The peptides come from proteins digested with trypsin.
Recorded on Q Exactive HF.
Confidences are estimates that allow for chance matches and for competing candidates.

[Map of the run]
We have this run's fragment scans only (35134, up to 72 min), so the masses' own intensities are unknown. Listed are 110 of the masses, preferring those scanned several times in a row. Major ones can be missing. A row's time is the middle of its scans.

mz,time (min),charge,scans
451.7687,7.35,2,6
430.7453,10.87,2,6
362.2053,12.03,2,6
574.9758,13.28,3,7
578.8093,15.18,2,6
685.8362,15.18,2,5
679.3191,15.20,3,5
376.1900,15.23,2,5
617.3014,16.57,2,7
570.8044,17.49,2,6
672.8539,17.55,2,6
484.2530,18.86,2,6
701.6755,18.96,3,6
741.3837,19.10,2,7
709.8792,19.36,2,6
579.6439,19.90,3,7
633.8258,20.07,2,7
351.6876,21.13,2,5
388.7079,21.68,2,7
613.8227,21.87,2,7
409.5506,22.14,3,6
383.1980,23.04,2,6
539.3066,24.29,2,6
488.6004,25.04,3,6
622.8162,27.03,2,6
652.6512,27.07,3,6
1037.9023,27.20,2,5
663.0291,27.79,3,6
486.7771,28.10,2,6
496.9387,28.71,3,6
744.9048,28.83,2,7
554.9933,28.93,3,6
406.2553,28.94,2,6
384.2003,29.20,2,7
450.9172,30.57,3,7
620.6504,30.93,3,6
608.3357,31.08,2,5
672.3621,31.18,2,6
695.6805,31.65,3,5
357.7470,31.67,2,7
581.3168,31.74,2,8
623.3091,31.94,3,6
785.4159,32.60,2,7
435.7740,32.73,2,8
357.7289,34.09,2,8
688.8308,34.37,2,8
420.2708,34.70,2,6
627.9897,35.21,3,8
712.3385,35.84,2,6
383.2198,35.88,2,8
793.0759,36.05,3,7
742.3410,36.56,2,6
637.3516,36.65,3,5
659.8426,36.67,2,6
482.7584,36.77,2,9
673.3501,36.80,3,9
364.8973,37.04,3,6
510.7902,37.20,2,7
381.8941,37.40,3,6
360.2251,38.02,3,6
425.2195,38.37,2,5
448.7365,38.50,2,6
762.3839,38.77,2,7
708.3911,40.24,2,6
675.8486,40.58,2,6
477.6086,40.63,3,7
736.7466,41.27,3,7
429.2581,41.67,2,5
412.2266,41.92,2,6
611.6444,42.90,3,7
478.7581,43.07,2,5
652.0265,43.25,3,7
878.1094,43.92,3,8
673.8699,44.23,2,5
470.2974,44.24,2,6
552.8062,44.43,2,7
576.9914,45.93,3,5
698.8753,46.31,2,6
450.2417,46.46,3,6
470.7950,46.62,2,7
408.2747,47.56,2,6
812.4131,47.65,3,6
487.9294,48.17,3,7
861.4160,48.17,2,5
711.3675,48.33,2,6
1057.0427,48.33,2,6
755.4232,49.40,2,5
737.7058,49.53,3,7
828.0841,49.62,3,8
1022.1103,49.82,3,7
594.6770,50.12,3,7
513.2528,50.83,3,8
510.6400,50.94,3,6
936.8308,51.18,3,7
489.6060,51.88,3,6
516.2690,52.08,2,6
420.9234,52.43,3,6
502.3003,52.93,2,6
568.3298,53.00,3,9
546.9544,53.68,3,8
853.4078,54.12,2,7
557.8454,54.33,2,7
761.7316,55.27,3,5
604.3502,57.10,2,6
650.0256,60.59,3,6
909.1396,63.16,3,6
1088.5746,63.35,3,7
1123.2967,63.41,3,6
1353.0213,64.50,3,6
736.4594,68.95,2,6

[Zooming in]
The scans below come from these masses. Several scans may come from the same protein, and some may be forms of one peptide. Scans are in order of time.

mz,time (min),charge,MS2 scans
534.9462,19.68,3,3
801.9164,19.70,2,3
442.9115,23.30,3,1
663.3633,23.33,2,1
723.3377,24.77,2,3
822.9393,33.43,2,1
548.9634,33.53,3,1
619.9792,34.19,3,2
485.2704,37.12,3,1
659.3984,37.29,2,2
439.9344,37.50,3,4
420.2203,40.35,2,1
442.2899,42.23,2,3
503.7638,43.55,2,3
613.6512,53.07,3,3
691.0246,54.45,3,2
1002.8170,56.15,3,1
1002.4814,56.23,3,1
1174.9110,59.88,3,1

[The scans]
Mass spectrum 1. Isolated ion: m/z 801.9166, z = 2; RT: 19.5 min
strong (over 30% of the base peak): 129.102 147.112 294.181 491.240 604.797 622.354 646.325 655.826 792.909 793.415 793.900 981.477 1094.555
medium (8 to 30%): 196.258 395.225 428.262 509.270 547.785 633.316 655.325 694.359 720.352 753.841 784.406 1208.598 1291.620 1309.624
Peak assignments: 147.112 [y1], 294.181 [y2], 395.225 [y3], 509.270 [y4], 622.354 [y5], 428.262 [b4], 694.359 [b6], 981.477 [b9], 491.240 [b9^2], 1094.555 [b10], 547.785 [b10^2], 1208.598 [b11], 604.797 [b11^2], 655.325 [b12^2], 129.102 [y1-H2O], 720.352 [y6-NH3], 1291.620 [b12-H2O], 646.325 [b12-H2O^2], 792.909 [parent-H2O^2], 655.826 [b12^2 isotope], 793.415 [parent-H2O^2 isotope]
Interpretation: LTGRHETADINTFK
Conf.: 0.99
Runners-up: -

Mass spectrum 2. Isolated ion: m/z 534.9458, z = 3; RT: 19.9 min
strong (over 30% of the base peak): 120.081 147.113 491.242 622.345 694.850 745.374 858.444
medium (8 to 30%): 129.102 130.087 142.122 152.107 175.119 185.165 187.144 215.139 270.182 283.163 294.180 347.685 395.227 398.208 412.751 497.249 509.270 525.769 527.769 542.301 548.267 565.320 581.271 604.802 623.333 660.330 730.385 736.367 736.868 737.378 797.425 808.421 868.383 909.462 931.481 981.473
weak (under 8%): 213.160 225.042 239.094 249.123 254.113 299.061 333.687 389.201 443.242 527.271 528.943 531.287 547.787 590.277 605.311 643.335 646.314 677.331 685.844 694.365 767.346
Same neutral mass as scan 1, at another charge and at about the same time. Shared peaks include that scan's b9, b9^2, b10^2, b11^2, y1, y2, y3 and y4.
Peak assignments: 147.113 [y1], 294.180 [y2], 395.227 [y3], 509.270 [y4], 737.378 [y6], 808.421 [y7], 909.462 [y8], 694.850 [y12^2], 745.374 [y13^2], 497.249 [y13^3], 215.139 [b2], 565.320 [b5], 283.163 [b5^2], 694.365 [b6], 347.685 [b6^2], 398.208 [b7^2], 981.473 [b9], 491.242 [b9^2], 547.787 [b10^2], 604.802 [b11^2], 129.102 [y1-H2O], 130.087 [y1-NH3], 685.844 [y12-H2O^2], 736.367 [y13-H2O^2], 736.868 [y13-NH3^2], 677.331 [b6-NH3], 389.201 [b7-H2O^2], 646.314 [b12-H2O^2], 187.144 [a2], 528.943 [parent-H2O^3], 249.123 [TF internal], 120.081 [F immonium]
Interpretation: LTGRHETADINTFK
Conf.: 0.99
Runners-up: -

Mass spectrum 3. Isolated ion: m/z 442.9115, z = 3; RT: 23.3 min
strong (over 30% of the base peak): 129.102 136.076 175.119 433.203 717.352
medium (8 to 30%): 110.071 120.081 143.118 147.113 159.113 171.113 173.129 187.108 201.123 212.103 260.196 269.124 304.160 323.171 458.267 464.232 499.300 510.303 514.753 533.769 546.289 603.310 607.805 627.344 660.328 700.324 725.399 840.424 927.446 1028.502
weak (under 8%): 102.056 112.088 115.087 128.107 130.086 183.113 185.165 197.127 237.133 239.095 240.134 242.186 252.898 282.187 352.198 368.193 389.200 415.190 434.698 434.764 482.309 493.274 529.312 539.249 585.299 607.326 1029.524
Peak assignments: 175.119 [y1], 304.160 [y2], 433.203 [y3], 546.289 [y4], 603.310 [y5], 717.352 [y6], 242.186 [b2], 510.303 [b5], 415.190 [y3-H2O], 585.299 [y5-H2O], 700.324 [y6-NH3], 533.769 [y10-H2O^2], 493.274 [b5-NH3], 482.309 [a5], 269.124 [PNG internal], 368.193 [PNGV internal], 102.056 [E immonium], 112.088 [R-NH3 immonium]
Interpretation: KIPNGVNGLEER at M+1
Conf.: 0.99
Runners-up: -

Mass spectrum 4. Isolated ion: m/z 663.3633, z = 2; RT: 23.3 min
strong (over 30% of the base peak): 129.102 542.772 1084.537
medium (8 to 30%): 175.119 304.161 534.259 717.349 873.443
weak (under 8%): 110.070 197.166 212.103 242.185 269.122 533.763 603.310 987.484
Peak assignments: 175.119 [y1], 304.161 [y2], 603.310 [y5], 717.349 [y6], 873.443 [y8], 987.484 [y9], 1084.537 [y10], 542.772 [y10^2], 242.185 [b2], 533.763 [y10-H2O^2], 534.259 [y10-NH3^2], 212.103 [PN internal], 269.122 [PNG internal]
Interpretation: KIPNGVNGLEER
Conf.: 0.99
Runners-up: -

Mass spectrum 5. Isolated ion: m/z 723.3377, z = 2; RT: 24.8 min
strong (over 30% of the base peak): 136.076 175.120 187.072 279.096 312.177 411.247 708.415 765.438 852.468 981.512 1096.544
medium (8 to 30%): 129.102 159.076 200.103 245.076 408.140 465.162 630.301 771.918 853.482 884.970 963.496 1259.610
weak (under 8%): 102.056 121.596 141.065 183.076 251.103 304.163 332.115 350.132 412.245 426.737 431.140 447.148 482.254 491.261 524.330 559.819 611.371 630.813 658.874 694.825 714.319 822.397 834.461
Peak assignments: 175.120 [y1], 312.177 [y2], 411.247 [y3], 852.468 [y8], 426.737 [y8^2], 981.512 [y9], 491.261 [y9^2], 1096.544 [y10], 1259.610 [y11], 630.301 [y11^2], 187.072 [b2], 350.132 [b3], 465.162 [b4], 834.461 [y8-H2O], 963.496 [y9-H2O], 482.254 [y9-H2O^2], 447.148 [b4-H2O], 159.076 [a2], 245.076 [DE internal], 251.103 [DY-CO internal], 279.096 [DY internal], 408.140 [YDE internal], 102.056 [E immonium], 136.076 [Y immonium]
Interpretation: ADYDETGPSVVHR
Conf.: 0.99
Runners-up: -

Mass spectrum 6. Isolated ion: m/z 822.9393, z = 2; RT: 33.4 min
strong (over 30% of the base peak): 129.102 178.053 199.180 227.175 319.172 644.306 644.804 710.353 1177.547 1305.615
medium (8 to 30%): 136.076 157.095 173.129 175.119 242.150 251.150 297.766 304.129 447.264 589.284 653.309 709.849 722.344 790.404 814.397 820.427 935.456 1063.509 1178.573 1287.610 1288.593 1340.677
Peak assignments: 175.119 [y1], 820.427 [y7], 935.456 [y8], 1063.509 [y9], 1177.547 [y10], 589.284 [y10^2], 1305.615 [y11], 653.309 [y11^2], 709.849 [y12^2], 227.175 [b2], 1287.610 [y11-H2O], 1288.593 [y11-NH3], 644.306 [y11-H2O^2], 644.804 [y11-NH3^2], 199.180 [a2], 242.150 [IQ internal]
Interpretation: LLIQNQDEM(+15.99)LKAGR
Conf.: 0.50
Runners-up: LLIQNQDEM(+15.99)IKAGR (0.50)

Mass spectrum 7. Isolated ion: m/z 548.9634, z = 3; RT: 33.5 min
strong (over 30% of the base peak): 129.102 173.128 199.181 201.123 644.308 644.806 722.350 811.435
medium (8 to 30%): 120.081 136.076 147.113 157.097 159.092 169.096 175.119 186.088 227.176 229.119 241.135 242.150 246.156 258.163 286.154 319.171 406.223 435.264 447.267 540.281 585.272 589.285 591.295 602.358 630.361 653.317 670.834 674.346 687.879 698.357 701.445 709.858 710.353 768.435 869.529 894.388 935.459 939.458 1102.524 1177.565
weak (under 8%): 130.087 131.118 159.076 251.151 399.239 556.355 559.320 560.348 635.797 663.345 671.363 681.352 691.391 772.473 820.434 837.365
Peak assignments: 175.119 [y1], 691.391 [y6], 820.434 [y7], 935.459 [y8], 1177.565 [y10], 589.285 [y10^2], 653.317 [y11^2], 709.858 [y12^2], 227.176 [b2], 286.154 [y3-NH3], 644.308 [y11-H2O^2], 644.806 [y11-NH3^2], 663.345 [b11-NH3^2], 199.181 [a2], 710.353 [y12^2 isotope]
Interpretation: LLIQNQDEM(+15.99)LKAGR
Conf.: 0.50
Runners-up: LLIQNQDEM(+15.99)IKAGR (0.50)
Looks chimeric with: SIGVGQYQHDLAEAR, charge 3, m/z 548.61; its peaks: 201.123 [b2], 246.156 [y2], 559.320 [y5], 674.346 [y6], 939.458 [y8], 1102.524 [y9]

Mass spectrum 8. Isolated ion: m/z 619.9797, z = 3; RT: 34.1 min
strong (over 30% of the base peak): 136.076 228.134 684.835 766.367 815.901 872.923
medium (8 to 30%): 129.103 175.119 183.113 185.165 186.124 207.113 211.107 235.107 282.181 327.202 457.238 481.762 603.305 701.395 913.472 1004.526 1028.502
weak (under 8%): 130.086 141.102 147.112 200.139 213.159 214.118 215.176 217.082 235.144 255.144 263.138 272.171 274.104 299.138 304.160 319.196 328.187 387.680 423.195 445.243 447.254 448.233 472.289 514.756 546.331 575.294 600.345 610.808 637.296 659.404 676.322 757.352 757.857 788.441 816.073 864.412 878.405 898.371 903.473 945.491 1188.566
Peak assignments: 175.119 [y1], 272.171 [y2], 186.124 [y3^2], 481.762 [y9^2], 603.305 [y11^2], 684.835 [y12^2], 766.367 [y13^2], 815.901 [y14^2], 872.923 [y15^2], 228.134 [b2], 327.202 [b3], 255.144 [y2-NH3], 945.491 [y9-NH3], 1188.566 [y11-NH3], 676.322 [y12-NH3^2], 757.857 [y13-NH3^2], 864.412 [y15-NH3^2], 211.107 [b2-NH3], 878.405 [b7-H2O], 200.139 [a2], 214.118 [NV internal], 235.144 [VY-CO internal], 263.138 [VY internal], 136.076 [Y immonium]
Interpretation: INVYYNEASGGRYVPR
Conf.: 0.99
Runners-up: -

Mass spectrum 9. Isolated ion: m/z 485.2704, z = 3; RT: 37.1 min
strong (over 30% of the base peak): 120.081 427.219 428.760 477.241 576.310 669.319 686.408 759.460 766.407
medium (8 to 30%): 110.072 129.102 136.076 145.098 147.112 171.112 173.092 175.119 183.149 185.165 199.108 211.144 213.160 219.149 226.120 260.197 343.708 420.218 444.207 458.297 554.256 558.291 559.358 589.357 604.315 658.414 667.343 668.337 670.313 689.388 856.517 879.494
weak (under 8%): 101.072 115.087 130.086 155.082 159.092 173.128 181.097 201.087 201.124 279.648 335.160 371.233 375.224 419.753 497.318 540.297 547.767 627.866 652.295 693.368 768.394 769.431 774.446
Peak assignments: 147.112 [y1], 260.197 [y2], 375.224 [y3], 589.357 [y5], 686.408 [y6], 343.708 [y6^2], 444.207 [b4], 669.319 [b6], 335.160 [b6^2], 768.394 [b7], 540.297 [b10^2], 129.102 [y1-H2O], 130.086 [y1-NH3], 652.295 [b6-NH3], 427.219 [PTID internal], 101.072 [Q immonium]
Interpretation: KED(+14.02)GPQVPTIDLK
Conf.: 0.60
Runners-up: KE(+14.02)DGPQVPTIDLK (0.25)

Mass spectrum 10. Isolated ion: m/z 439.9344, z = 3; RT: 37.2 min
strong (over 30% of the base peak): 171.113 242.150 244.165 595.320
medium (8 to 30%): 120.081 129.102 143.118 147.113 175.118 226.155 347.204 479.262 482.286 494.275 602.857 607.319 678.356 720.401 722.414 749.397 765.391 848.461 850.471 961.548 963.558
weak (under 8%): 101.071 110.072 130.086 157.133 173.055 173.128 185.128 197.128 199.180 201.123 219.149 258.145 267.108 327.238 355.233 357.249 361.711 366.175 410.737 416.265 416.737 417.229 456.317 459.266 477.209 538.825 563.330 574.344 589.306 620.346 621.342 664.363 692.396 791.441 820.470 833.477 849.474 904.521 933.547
Peak assignments: 147.113 [y1], 244.165 [y2], 357.249 [y3], 456.317 [y4], 722.414 [y6], 361.711 [y6^2], 850.471 [y7], 963.558 [y8], 482.286 [y8^2], 538.825 [y9^2], 574.344 [y10^2], 602.857 [y11^2], 171.113 [b2], 242.150 [b3], 355.233 [b4], 961.548 [b9], 129.102 [y1-H2O], 130.086 [y1-NH3], 226.155 [y2-H2O], 416.737 [y7-H2O^2], 417.229 [y7-NH3^2], 143.118 [a2], 327.238 [a4], 933.547 [a9], 157.133 [AL-CO internal], 185.128 [AL internal], 267.108 [HE internal], 366.175 [HEV internal], 479.262 [HEVL internal], 101.071 [Q immonium], 110.072 [H immonium]
Interpretation: LGALLQHEVLPK
Conf.: 0.99
Runners-up: -

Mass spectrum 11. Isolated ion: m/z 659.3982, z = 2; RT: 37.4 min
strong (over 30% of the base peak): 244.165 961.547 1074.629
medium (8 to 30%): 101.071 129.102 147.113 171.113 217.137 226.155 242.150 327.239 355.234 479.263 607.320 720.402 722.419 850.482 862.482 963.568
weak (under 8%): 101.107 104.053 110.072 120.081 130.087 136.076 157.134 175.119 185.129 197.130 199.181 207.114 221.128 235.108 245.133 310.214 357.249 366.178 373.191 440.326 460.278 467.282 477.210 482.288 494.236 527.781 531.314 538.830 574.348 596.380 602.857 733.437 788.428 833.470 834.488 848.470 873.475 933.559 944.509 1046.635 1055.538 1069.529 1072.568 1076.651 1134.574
Same neutral mass as scan 10, at another charge and at about the same time. Recurring here: scan 10's y3, y6, y7, y8, y8^2, y9^2, y10^2 and y11^2.
Peak assignments: 147.113 [y1], 244.165 [y2], 357.249 [y3], 722.419 [y6], 850.482 [y7], 963.568 [y8], 482.288 [y8^2], 1076.651 [y9], 538.830 [y9^2], 574.348 [y10^2], 602.857 [y11^2], 171.113 [b2], 242.150 [b3], 355.234 [b4], 596.380 [b6], 733.437 [b7], 862.482 [b8], 961.547 [b9], 1074.629 [b10], 129.102 [y1-H2O], 130.087 [y1-NH3], 226.155 [y2-H2O], 944.509 [b9-NH3], 327.239 [a4], 834.488 [a8], 933.559 [a9], 1046.635 [a10], 157.134 [AL-CO internal], 185.129 [AL internal], 310.214 [VLP internal], 366.178 [HEV internal], 479.263 [HEVL internal], 494.236 [QHEV internal], 101.071 [Q immonium], 101.107 [K immonium], 110.072 [H immonium]
Interpretation: LGALLQHEVLPK
Conf.: 0.99
Runners-up: -

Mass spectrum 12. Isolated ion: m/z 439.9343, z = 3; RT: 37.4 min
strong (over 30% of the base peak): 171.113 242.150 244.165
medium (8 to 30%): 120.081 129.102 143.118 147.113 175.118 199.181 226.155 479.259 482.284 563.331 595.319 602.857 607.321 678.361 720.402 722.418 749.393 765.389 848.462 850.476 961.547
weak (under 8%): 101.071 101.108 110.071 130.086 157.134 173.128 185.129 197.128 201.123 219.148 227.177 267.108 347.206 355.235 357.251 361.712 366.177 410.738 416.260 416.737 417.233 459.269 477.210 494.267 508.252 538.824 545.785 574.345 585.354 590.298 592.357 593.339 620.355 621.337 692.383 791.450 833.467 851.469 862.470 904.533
Same precursor as scan 10 and at about the same time. Shared peaks include that scan's y3, y6, y6^2, y7, y8^2, y9^2, y10^2 and y11^2.
Peak assignments: 147.113 [y1], 244.165 [y2], 357.251 [y3], 585.354 [y5], 722.418 [y6], 361.712 [y6^2], 850.476 [y7], 482.284 [y8^2], 538.824 [y9^2], 574.345 [y10^2], 602.857 [y11^2], 171.113 [b2], 242.150 [b3], 355.235 [b4], 862.470 [b8], 961.547 [b9], 129.102 [y1-H2O], 130.086 [y1-NH3], 226.155 [y2-H2O], 416.737 [y7-H2O^2], 417.233 [y7-NH3^2], 143.118 [a2], 157.134 [AL-CO internal], 185.129 [AL internal], 199.181 [LL-CO internal], 227.177 [LL internal], 267.108 [HE internal], 366.177 [HEV internal], 479.259 [HEVL internal], 508.252 [LQHE internal], 101.071 [Q immonium], 101.108 [K immonium], 110.071 [H immonium]
Interpretation: LGALLQHEVLPK
Conf.: 0.99
Runners-up: -

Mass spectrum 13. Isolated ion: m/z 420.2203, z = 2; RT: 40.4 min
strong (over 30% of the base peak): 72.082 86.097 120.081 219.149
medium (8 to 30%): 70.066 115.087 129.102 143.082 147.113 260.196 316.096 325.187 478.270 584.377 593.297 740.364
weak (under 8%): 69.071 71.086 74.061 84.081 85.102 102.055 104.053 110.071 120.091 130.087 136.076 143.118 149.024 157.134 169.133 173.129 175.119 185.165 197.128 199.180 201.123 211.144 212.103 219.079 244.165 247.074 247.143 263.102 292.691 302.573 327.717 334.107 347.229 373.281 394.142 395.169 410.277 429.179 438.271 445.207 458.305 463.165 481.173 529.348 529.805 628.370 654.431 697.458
Peak assignments: 147.113 [y1], 478.270 [y4], 593.297 [y5], 740.364 [y6], 247.143 [b2], 129.102 [y1-H2O], 130.087 [y1-NH3], 445.207 [b4-H2O], 219.149 [a2], 263.102 [FD internal], 72.082 [V immonium], 74.061 [T immonium], 84.081 [K-NH3 immonium], 104.053 [M immonium], 120.081 [F immonium]
Interpretation: VFDTMVK
Conf.: 0.60
Runners-up: -

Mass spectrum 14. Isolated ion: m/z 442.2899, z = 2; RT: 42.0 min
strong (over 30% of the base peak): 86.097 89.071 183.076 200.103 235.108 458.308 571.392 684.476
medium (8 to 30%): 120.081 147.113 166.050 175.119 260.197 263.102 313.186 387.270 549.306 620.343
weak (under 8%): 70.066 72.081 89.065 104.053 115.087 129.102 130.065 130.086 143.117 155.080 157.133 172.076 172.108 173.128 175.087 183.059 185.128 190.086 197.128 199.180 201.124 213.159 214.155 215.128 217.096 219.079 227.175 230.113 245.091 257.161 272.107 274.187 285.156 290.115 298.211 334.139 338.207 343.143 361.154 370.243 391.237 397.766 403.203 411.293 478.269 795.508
Peak assignments: 175.119 [y1], 274.187 [y2], 387.270 [y3], 458.308 [y4], 571.392 [y5], 684.476 [y6], 200.103 [b2], 313.186 [b3], 257.161 [y2-NH3], 370.243 [y3-NH3], 795.508 [y7-NH3], 183.076 [b2-NH3], 172.108 [a2], 157.133 [LA-CO internal], 185.128 [LA internal], 199.180 [IL-CO internal], 213.159 [IV internal], 227.175 [IL internal], 298.211 [ILA internal], 411.293 [ILAI internal], 72.081 [V immonium], 86.097 [L/I immonium]
Interpretation: AQILAIVR
Conf.: 0.98
Runners-up: -

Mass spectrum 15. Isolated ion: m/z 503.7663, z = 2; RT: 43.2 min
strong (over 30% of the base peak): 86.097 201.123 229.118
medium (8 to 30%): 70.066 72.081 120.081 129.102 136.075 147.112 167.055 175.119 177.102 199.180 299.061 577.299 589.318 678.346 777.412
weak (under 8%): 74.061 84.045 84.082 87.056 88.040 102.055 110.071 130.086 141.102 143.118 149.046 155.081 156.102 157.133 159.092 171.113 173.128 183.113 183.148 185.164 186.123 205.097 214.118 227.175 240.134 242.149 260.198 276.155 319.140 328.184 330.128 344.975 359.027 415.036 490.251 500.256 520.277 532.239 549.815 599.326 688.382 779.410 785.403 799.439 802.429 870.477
Peak assignments: 147.112 [y1], 260.198 [y2], 490.251 [y4], 589.318 [y5], 688.382 [y6], 802.429 [y7], 205.097 [b2], 319.140 [b3], 129.102 [y1-H2O], 130.086 [y1-NH3], 785.403 [y7-NH3], 500.256 [b5-NH3], 177.102 [a2], 330.128 [VDN(+0.98) internal], 72.081 [V immonium], 84.082 [K-NH3 immonium], 86.097 [L/I immonium], 87.056 [N immonium], 88.040 [D immonium], 120.081 [F immonium]
Interpretation: GFNVVDN(+0.98)IK
Conf.: 0.80
Runners-up: -

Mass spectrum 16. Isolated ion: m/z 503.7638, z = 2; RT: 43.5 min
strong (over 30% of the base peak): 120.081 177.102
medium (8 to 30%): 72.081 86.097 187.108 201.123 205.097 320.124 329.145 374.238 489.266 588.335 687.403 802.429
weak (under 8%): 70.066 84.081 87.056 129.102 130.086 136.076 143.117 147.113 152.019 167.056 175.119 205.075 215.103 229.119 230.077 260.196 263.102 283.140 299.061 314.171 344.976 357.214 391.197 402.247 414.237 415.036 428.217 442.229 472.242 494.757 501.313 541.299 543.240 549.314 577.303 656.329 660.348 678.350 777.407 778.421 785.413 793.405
Peak assignments: 147.113 [y1], 260.196 [y2], 374.238 [y3], 489.266 [y4], 588.335 [y5], 687.403 [y6], 802.429 [y7], 205.097 [b2], 320.124 [b3], 129.102 [y1-H2O], 130.086 [y1-NH3], 357.214 [y3-NH3], 472.242 [y4-NH3], 177.102 [a2], 494.757 [parent-H2O^2], 187.108 [N(+0.98)V-CO internal], 215.103 [N(+0.98)V internal], 230.077 [DN internal], 263.102 [FN(+0.98) internal], 314.171 [N(+0.98)VV internal], 329.145 [VDN internal], 442.229 [VDNI internal], 72.081 [V immonium], 84.081 [K-NH3 immonium], 86.097 [L/I immonium], 87.056 [N immonium], 120.081 [F immonium]
Interpretation: GFN(+0.98)VVDNIK
Conf.: 0.99
Runners-up: -

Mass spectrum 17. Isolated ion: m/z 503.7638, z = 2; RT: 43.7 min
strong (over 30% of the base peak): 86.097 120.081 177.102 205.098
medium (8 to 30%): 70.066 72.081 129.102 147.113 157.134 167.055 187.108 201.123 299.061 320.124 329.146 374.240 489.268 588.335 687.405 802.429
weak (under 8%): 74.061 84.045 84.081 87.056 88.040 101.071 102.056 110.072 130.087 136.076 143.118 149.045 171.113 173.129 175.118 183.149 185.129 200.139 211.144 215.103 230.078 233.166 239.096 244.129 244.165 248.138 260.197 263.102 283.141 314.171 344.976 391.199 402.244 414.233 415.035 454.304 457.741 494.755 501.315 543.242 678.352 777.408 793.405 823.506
The same precursor as scan 16 and at about the same time. The peaks in common include that scan's b3, y1, y2, y3, y4, y5, y6 and y7.
Peak assignments: 147.113 [y1], 260.197 [y2], 374.240 [y3], 489.268 [y4], 588.335 [y5], 687.405 [y6], 802.429 [y7], 205.098 [b2], 320.124 [b3], 129.102 [y1-H2O], 130.087 [y1-NH3], 177.102 [a2], 494.755 [parent-H2O^2], 187.108 [N(+0.98)V-CO internal], 215.103 [N(+0.98)V internal], 230.078 [DN internal], 263.102 [FN(+0.98) internal], 314.171 [N(+0.98)VV internal], 329.146 [VDN internal], 72.081 [V immonium], 84.081 [K-NH3 immonium], 86.097 [L/I immonium], 87.056 [N immonium], 88.040 [D immonium], 120.081 [F immonium]
Interpretation: GFN(+0.98)VVDNIK
Conf.: 0.99
Runners-up: -

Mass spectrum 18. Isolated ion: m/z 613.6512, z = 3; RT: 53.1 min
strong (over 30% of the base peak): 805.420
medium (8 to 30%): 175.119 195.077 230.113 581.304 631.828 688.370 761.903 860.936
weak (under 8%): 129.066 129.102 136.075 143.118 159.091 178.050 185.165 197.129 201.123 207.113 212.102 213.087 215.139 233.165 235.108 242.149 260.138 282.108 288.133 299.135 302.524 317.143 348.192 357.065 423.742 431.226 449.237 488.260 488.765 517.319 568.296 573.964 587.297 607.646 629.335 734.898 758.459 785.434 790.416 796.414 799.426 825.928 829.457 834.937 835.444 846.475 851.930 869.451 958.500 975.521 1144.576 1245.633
Peak assignments: 175.119 [y1], 517.319 [y4], 846.475 [y7], 423.742 [y7^2], 975.521 [y8], 488.260 [y8^2], 581.304 [y9^2], 631.828 [y10^2], 688.370 [y11^2], 761.903 [y12^2], 805.420 [y13^2], 869.451 [y14^2], 230.113 [b2], 317.143 [b3], 629.335 [y5-NH3], 829.457 [y7-NH3], 958.500 [y8-NH3], 1144.576 [y9-NH3], 796.414 [y13-H2O^2], 860.936 [y14-NH3^2], 212.102 [b2-H2O], 213.087 [b2-NH3], 299.135 [b3-H2O], 607.646 [parent-H2O^3], 197.129 [LT-H2O internal], 201.123 [SL internal], 207.113 [SF-CO internal], 215.139 [LT internal], 235.108 [SF internal], 260.138 [TW-CO internal], 288.133 [TW internal], 348.192 [SFL internal], 449.237 [SFLT internal], 159.091 [W immonium], 488.765 [y8^2 isotope]
Interpretation: TQSFLTWESLESVRR
Conf.: 0.99
Runners-up: -

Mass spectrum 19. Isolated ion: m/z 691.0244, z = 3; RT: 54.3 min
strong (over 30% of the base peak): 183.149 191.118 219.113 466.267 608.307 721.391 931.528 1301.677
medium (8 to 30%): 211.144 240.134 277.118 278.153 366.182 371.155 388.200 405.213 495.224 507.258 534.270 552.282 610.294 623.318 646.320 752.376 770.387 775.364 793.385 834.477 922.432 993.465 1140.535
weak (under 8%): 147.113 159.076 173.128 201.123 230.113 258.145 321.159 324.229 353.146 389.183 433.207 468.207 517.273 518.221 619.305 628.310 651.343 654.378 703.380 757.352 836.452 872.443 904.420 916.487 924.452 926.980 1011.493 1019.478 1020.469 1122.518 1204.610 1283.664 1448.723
Peak assignments: 147.113 [y1], 278.153 [y2], 507.258 [y4], 608.307 [y5], 721.391 [y6], 834.477 [y7], 931.528 [y8], 466.267 [y8^2], 1301.677 [y12], 651.343 [y12^2], 926.980 [y16^2], 219.113 [b2], 366.182 [b3], 495.224 [b4], 623.318 [b5], 770.387 [b6], 924.452 [b8], 1011.493 [b9], 1140.535 [b10], 388.200 [y3-H2O], 389.183 [y3-NH3], 703.380 [y6-H2O], 1283.664 [y12-H2O], 752.376 [b6-H2O], 1122.518 [b10-H2O], 610.294 [b11-H2O^2], 191.118 [a2], 183.149 [PL-CO internal], 211.144 [PL internal], 230.113 [TQ internal], 240.134 [EK-H2O internal], 258.145 [EK internal], 277.118 [FE internal], 324.229 [PLL internal], 371.155 [PGSQ(+0.98) internal], 405.213 [FEK internal], 468.207 [PGSQ(+0.98)P internal], 552.282 [FEKF internal], 654.378 [PLLTTQ internal]
Interpretation: FAFEKFPGSQ(+0.98)PLLTTQMK
Conf.: 0.99
Runners-up: -

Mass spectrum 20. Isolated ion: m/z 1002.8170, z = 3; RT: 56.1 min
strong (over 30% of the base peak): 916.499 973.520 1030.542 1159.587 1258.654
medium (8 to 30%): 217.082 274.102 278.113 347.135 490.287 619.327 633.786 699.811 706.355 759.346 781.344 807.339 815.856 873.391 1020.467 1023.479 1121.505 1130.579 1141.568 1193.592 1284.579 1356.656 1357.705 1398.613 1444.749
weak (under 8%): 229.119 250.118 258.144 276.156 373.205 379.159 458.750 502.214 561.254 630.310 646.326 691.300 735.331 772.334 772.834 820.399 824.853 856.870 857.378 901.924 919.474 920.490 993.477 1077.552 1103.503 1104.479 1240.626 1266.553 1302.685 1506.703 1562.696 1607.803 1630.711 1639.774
Peak assignments: 276.156 [y2], 490.287 [y4], 619.327 [y5], 706.355 [y6], 916.499 [y8], 458.750 [y8^2], 973.520 [y9], 1030.542 [y10], 1159.587 [y11], 1258.654 [y12], 1357.705 [y13], 1444.749 [y14], 1607.803 [y15], 993.477 [y18^2], 217.082 [b2], 274.102 [b3], 502.214 [b5], 630.310 [b6], 759.346 [b7], 873.391 [b8], 1020.467 [b9], 1121.505 [b10], 561.254 [b10^2], 1284.579 [b11], 1398.613 [b12], 699.811 [b12^2], 781.344 [b13^2], 824.853 [b14^2], 258.144 [y2-H2O], 1141.568 [y11-H2O], 1240.626 [y12-H2O], 1103.503 [b10-H2O], 1104.479 [b10-NH3], 1266.553 [b11-H2O], 633.786 [b11-H2O^2], 691.300 [b12-NH3^2], 772.334 [b13-H2O^2], 772.834 [b13-NH3^2], 1630.711 [b14-H2O], 815.856 [b14-H2O^2], 1356.656 [b25-H2O^2], 229.119 [LD internal], 250.118 [YN-CO internal], 278.113 [YN internal], 379.159 [TYN internal]
Interpretation: TDGLDKENFTYNYSVVEGGPLSETLEK at M+1
Conf.: 0.99
Runners-up: -

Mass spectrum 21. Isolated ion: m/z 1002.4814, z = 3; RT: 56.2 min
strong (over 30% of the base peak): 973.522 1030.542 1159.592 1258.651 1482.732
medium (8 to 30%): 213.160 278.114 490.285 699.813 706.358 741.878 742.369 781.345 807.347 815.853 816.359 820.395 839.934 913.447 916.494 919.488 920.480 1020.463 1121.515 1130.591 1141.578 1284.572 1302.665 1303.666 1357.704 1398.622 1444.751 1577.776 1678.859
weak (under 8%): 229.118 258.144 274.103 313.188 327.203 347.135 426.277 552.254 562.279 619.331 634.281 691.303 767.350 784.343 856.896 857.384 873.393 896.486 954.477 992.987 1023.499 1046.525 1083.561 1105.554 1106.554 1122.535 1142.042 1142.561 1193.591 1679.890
Peak assignments: 490.285 [y4], 619.331 [y5], 706.358 [y6], 916.494 [y8], 973.522 [y9], 1030.542 [y10], 1159.592 [y11], 1258.651 [y12], 1357.704 [y13], 1444.751 [y14], 274.103 [b3], 873.393 [b8], 1020.463 [b9], 1121.515 [b10], 1284.572 [b11], 1398.622 [b12], 699.813 [b12^2], 781.345 [b13^2], 258.144 [y2-H2O], 1141.578 [y11-H2O], 1142.561 [y11-NH3], 552.254 [b10-H2O^2], 634.281 [b11-NH3^2], 691.303 [b12-NH3^2], 815.853 [b14-H2O^2], 229.118 [LD internal], 278.114 [YN internal], 816.359 [b14-H2O^2 isotope]
Interpretation: TDGLDKENFTYNYSVVEGGPLSETLEK
Conf.: 0.99
Runners-up: -

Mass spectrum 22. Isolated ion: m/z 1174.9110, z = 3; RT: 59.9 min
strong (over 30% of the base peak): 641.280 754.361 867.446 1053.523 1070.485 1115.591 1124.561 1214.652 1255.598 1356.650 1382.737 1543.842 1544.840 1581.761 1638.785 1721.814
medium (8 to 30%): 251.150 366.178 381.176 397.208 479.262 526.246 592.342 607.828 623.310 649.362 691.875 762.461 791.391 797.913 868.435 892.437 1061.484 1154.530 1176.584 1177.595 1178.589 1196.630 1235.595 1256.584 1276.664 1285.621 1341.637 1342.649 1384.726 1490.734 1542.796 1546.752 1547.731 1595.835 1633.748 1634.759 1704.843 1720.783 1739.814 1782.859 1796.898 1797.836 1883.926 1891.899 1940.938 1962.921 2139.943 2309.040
Peak assignments: 397.208 [y3], 526.246 [y4], 641.280 [y5], 754.361 [y6], 867.446 [y7], 1053.523 [y8], 1124.561 [y9], 1255.598 [y10], 1356.650 [y11], 1581.761 [y13], 791.391 [y13^2], 1638.785 [y14], 1739.814 [y15], 2139.943 [y19], 1070.485 [y19^2], 1154.530 [y21^2], 1704.843 [y31^2], 251.150 [b2], 366.178 [b3], 479.262 [b4], 592.342 [b5], 649.362 [b6], 762.461 [b7], 1115.591 [b10], 1214.652 [b11], 607.828 [b11^2], 1382.737 [b13], 691.875 [b13^2], 797.913 [b15^2], 1782.859 [b17], 1883.926 [b18], 1940.938 [b19], 1721.814 [y15-H2O], 1061.484 [y19-H2O^2], 1196.630 [b11-H2O], 381.176 [PAPD internal]
Interpretation: IHDLIGIHTDVPAPDMGTGPQTMAWILDEYSK at M+1
Conf.: 0.99
Runners-up: -

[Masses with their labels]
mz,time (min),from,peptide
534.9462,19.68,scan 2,LTGRHETADINTFK
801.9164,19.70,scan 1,LTGRHETADINTFK
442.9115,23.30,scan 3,KIPNGVNGLEER at M+1
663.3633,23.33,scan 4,KIPNGVNGLEER
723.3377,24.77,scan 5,ADYDETGPSVVHR
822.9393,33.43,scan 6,LLIQNQDEM(+15.99)LKAGR (I or L uncertain)
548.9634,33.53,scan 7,LLIQNQDEM(+15.99)LKAGR (I or L uncertain)
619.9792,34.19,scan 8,INVYYNEASGGRYVPR
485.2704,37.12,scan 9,KED(+14.02)GPQVPTIDLK (site uncertain)
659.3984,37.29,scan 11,LGALLQHEVLPK
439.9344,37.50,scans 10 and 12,LGALLQHEVLPK
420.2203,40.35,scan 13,VFDTMVK (uncertain)
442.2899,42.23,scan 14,AQILAIVR
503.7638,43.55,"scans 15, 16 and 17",GFN(+0.98)VVDNIK
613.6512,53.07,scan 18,TQSFLTWESLESVRR
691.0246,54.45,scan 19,FAFEKFPGSQ(+0.98)PLLTTQMK
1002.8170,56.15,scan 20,TDGLDKENFTYNYSVVEGGPLSETLEK at M+1
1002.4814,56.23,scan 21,TDGLDKENFTYNYSVVEGGPLSETLEK
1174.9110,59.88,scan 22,IHDLIGIHTDVPAPDMGTGPQTMAWILDEYSK at M+1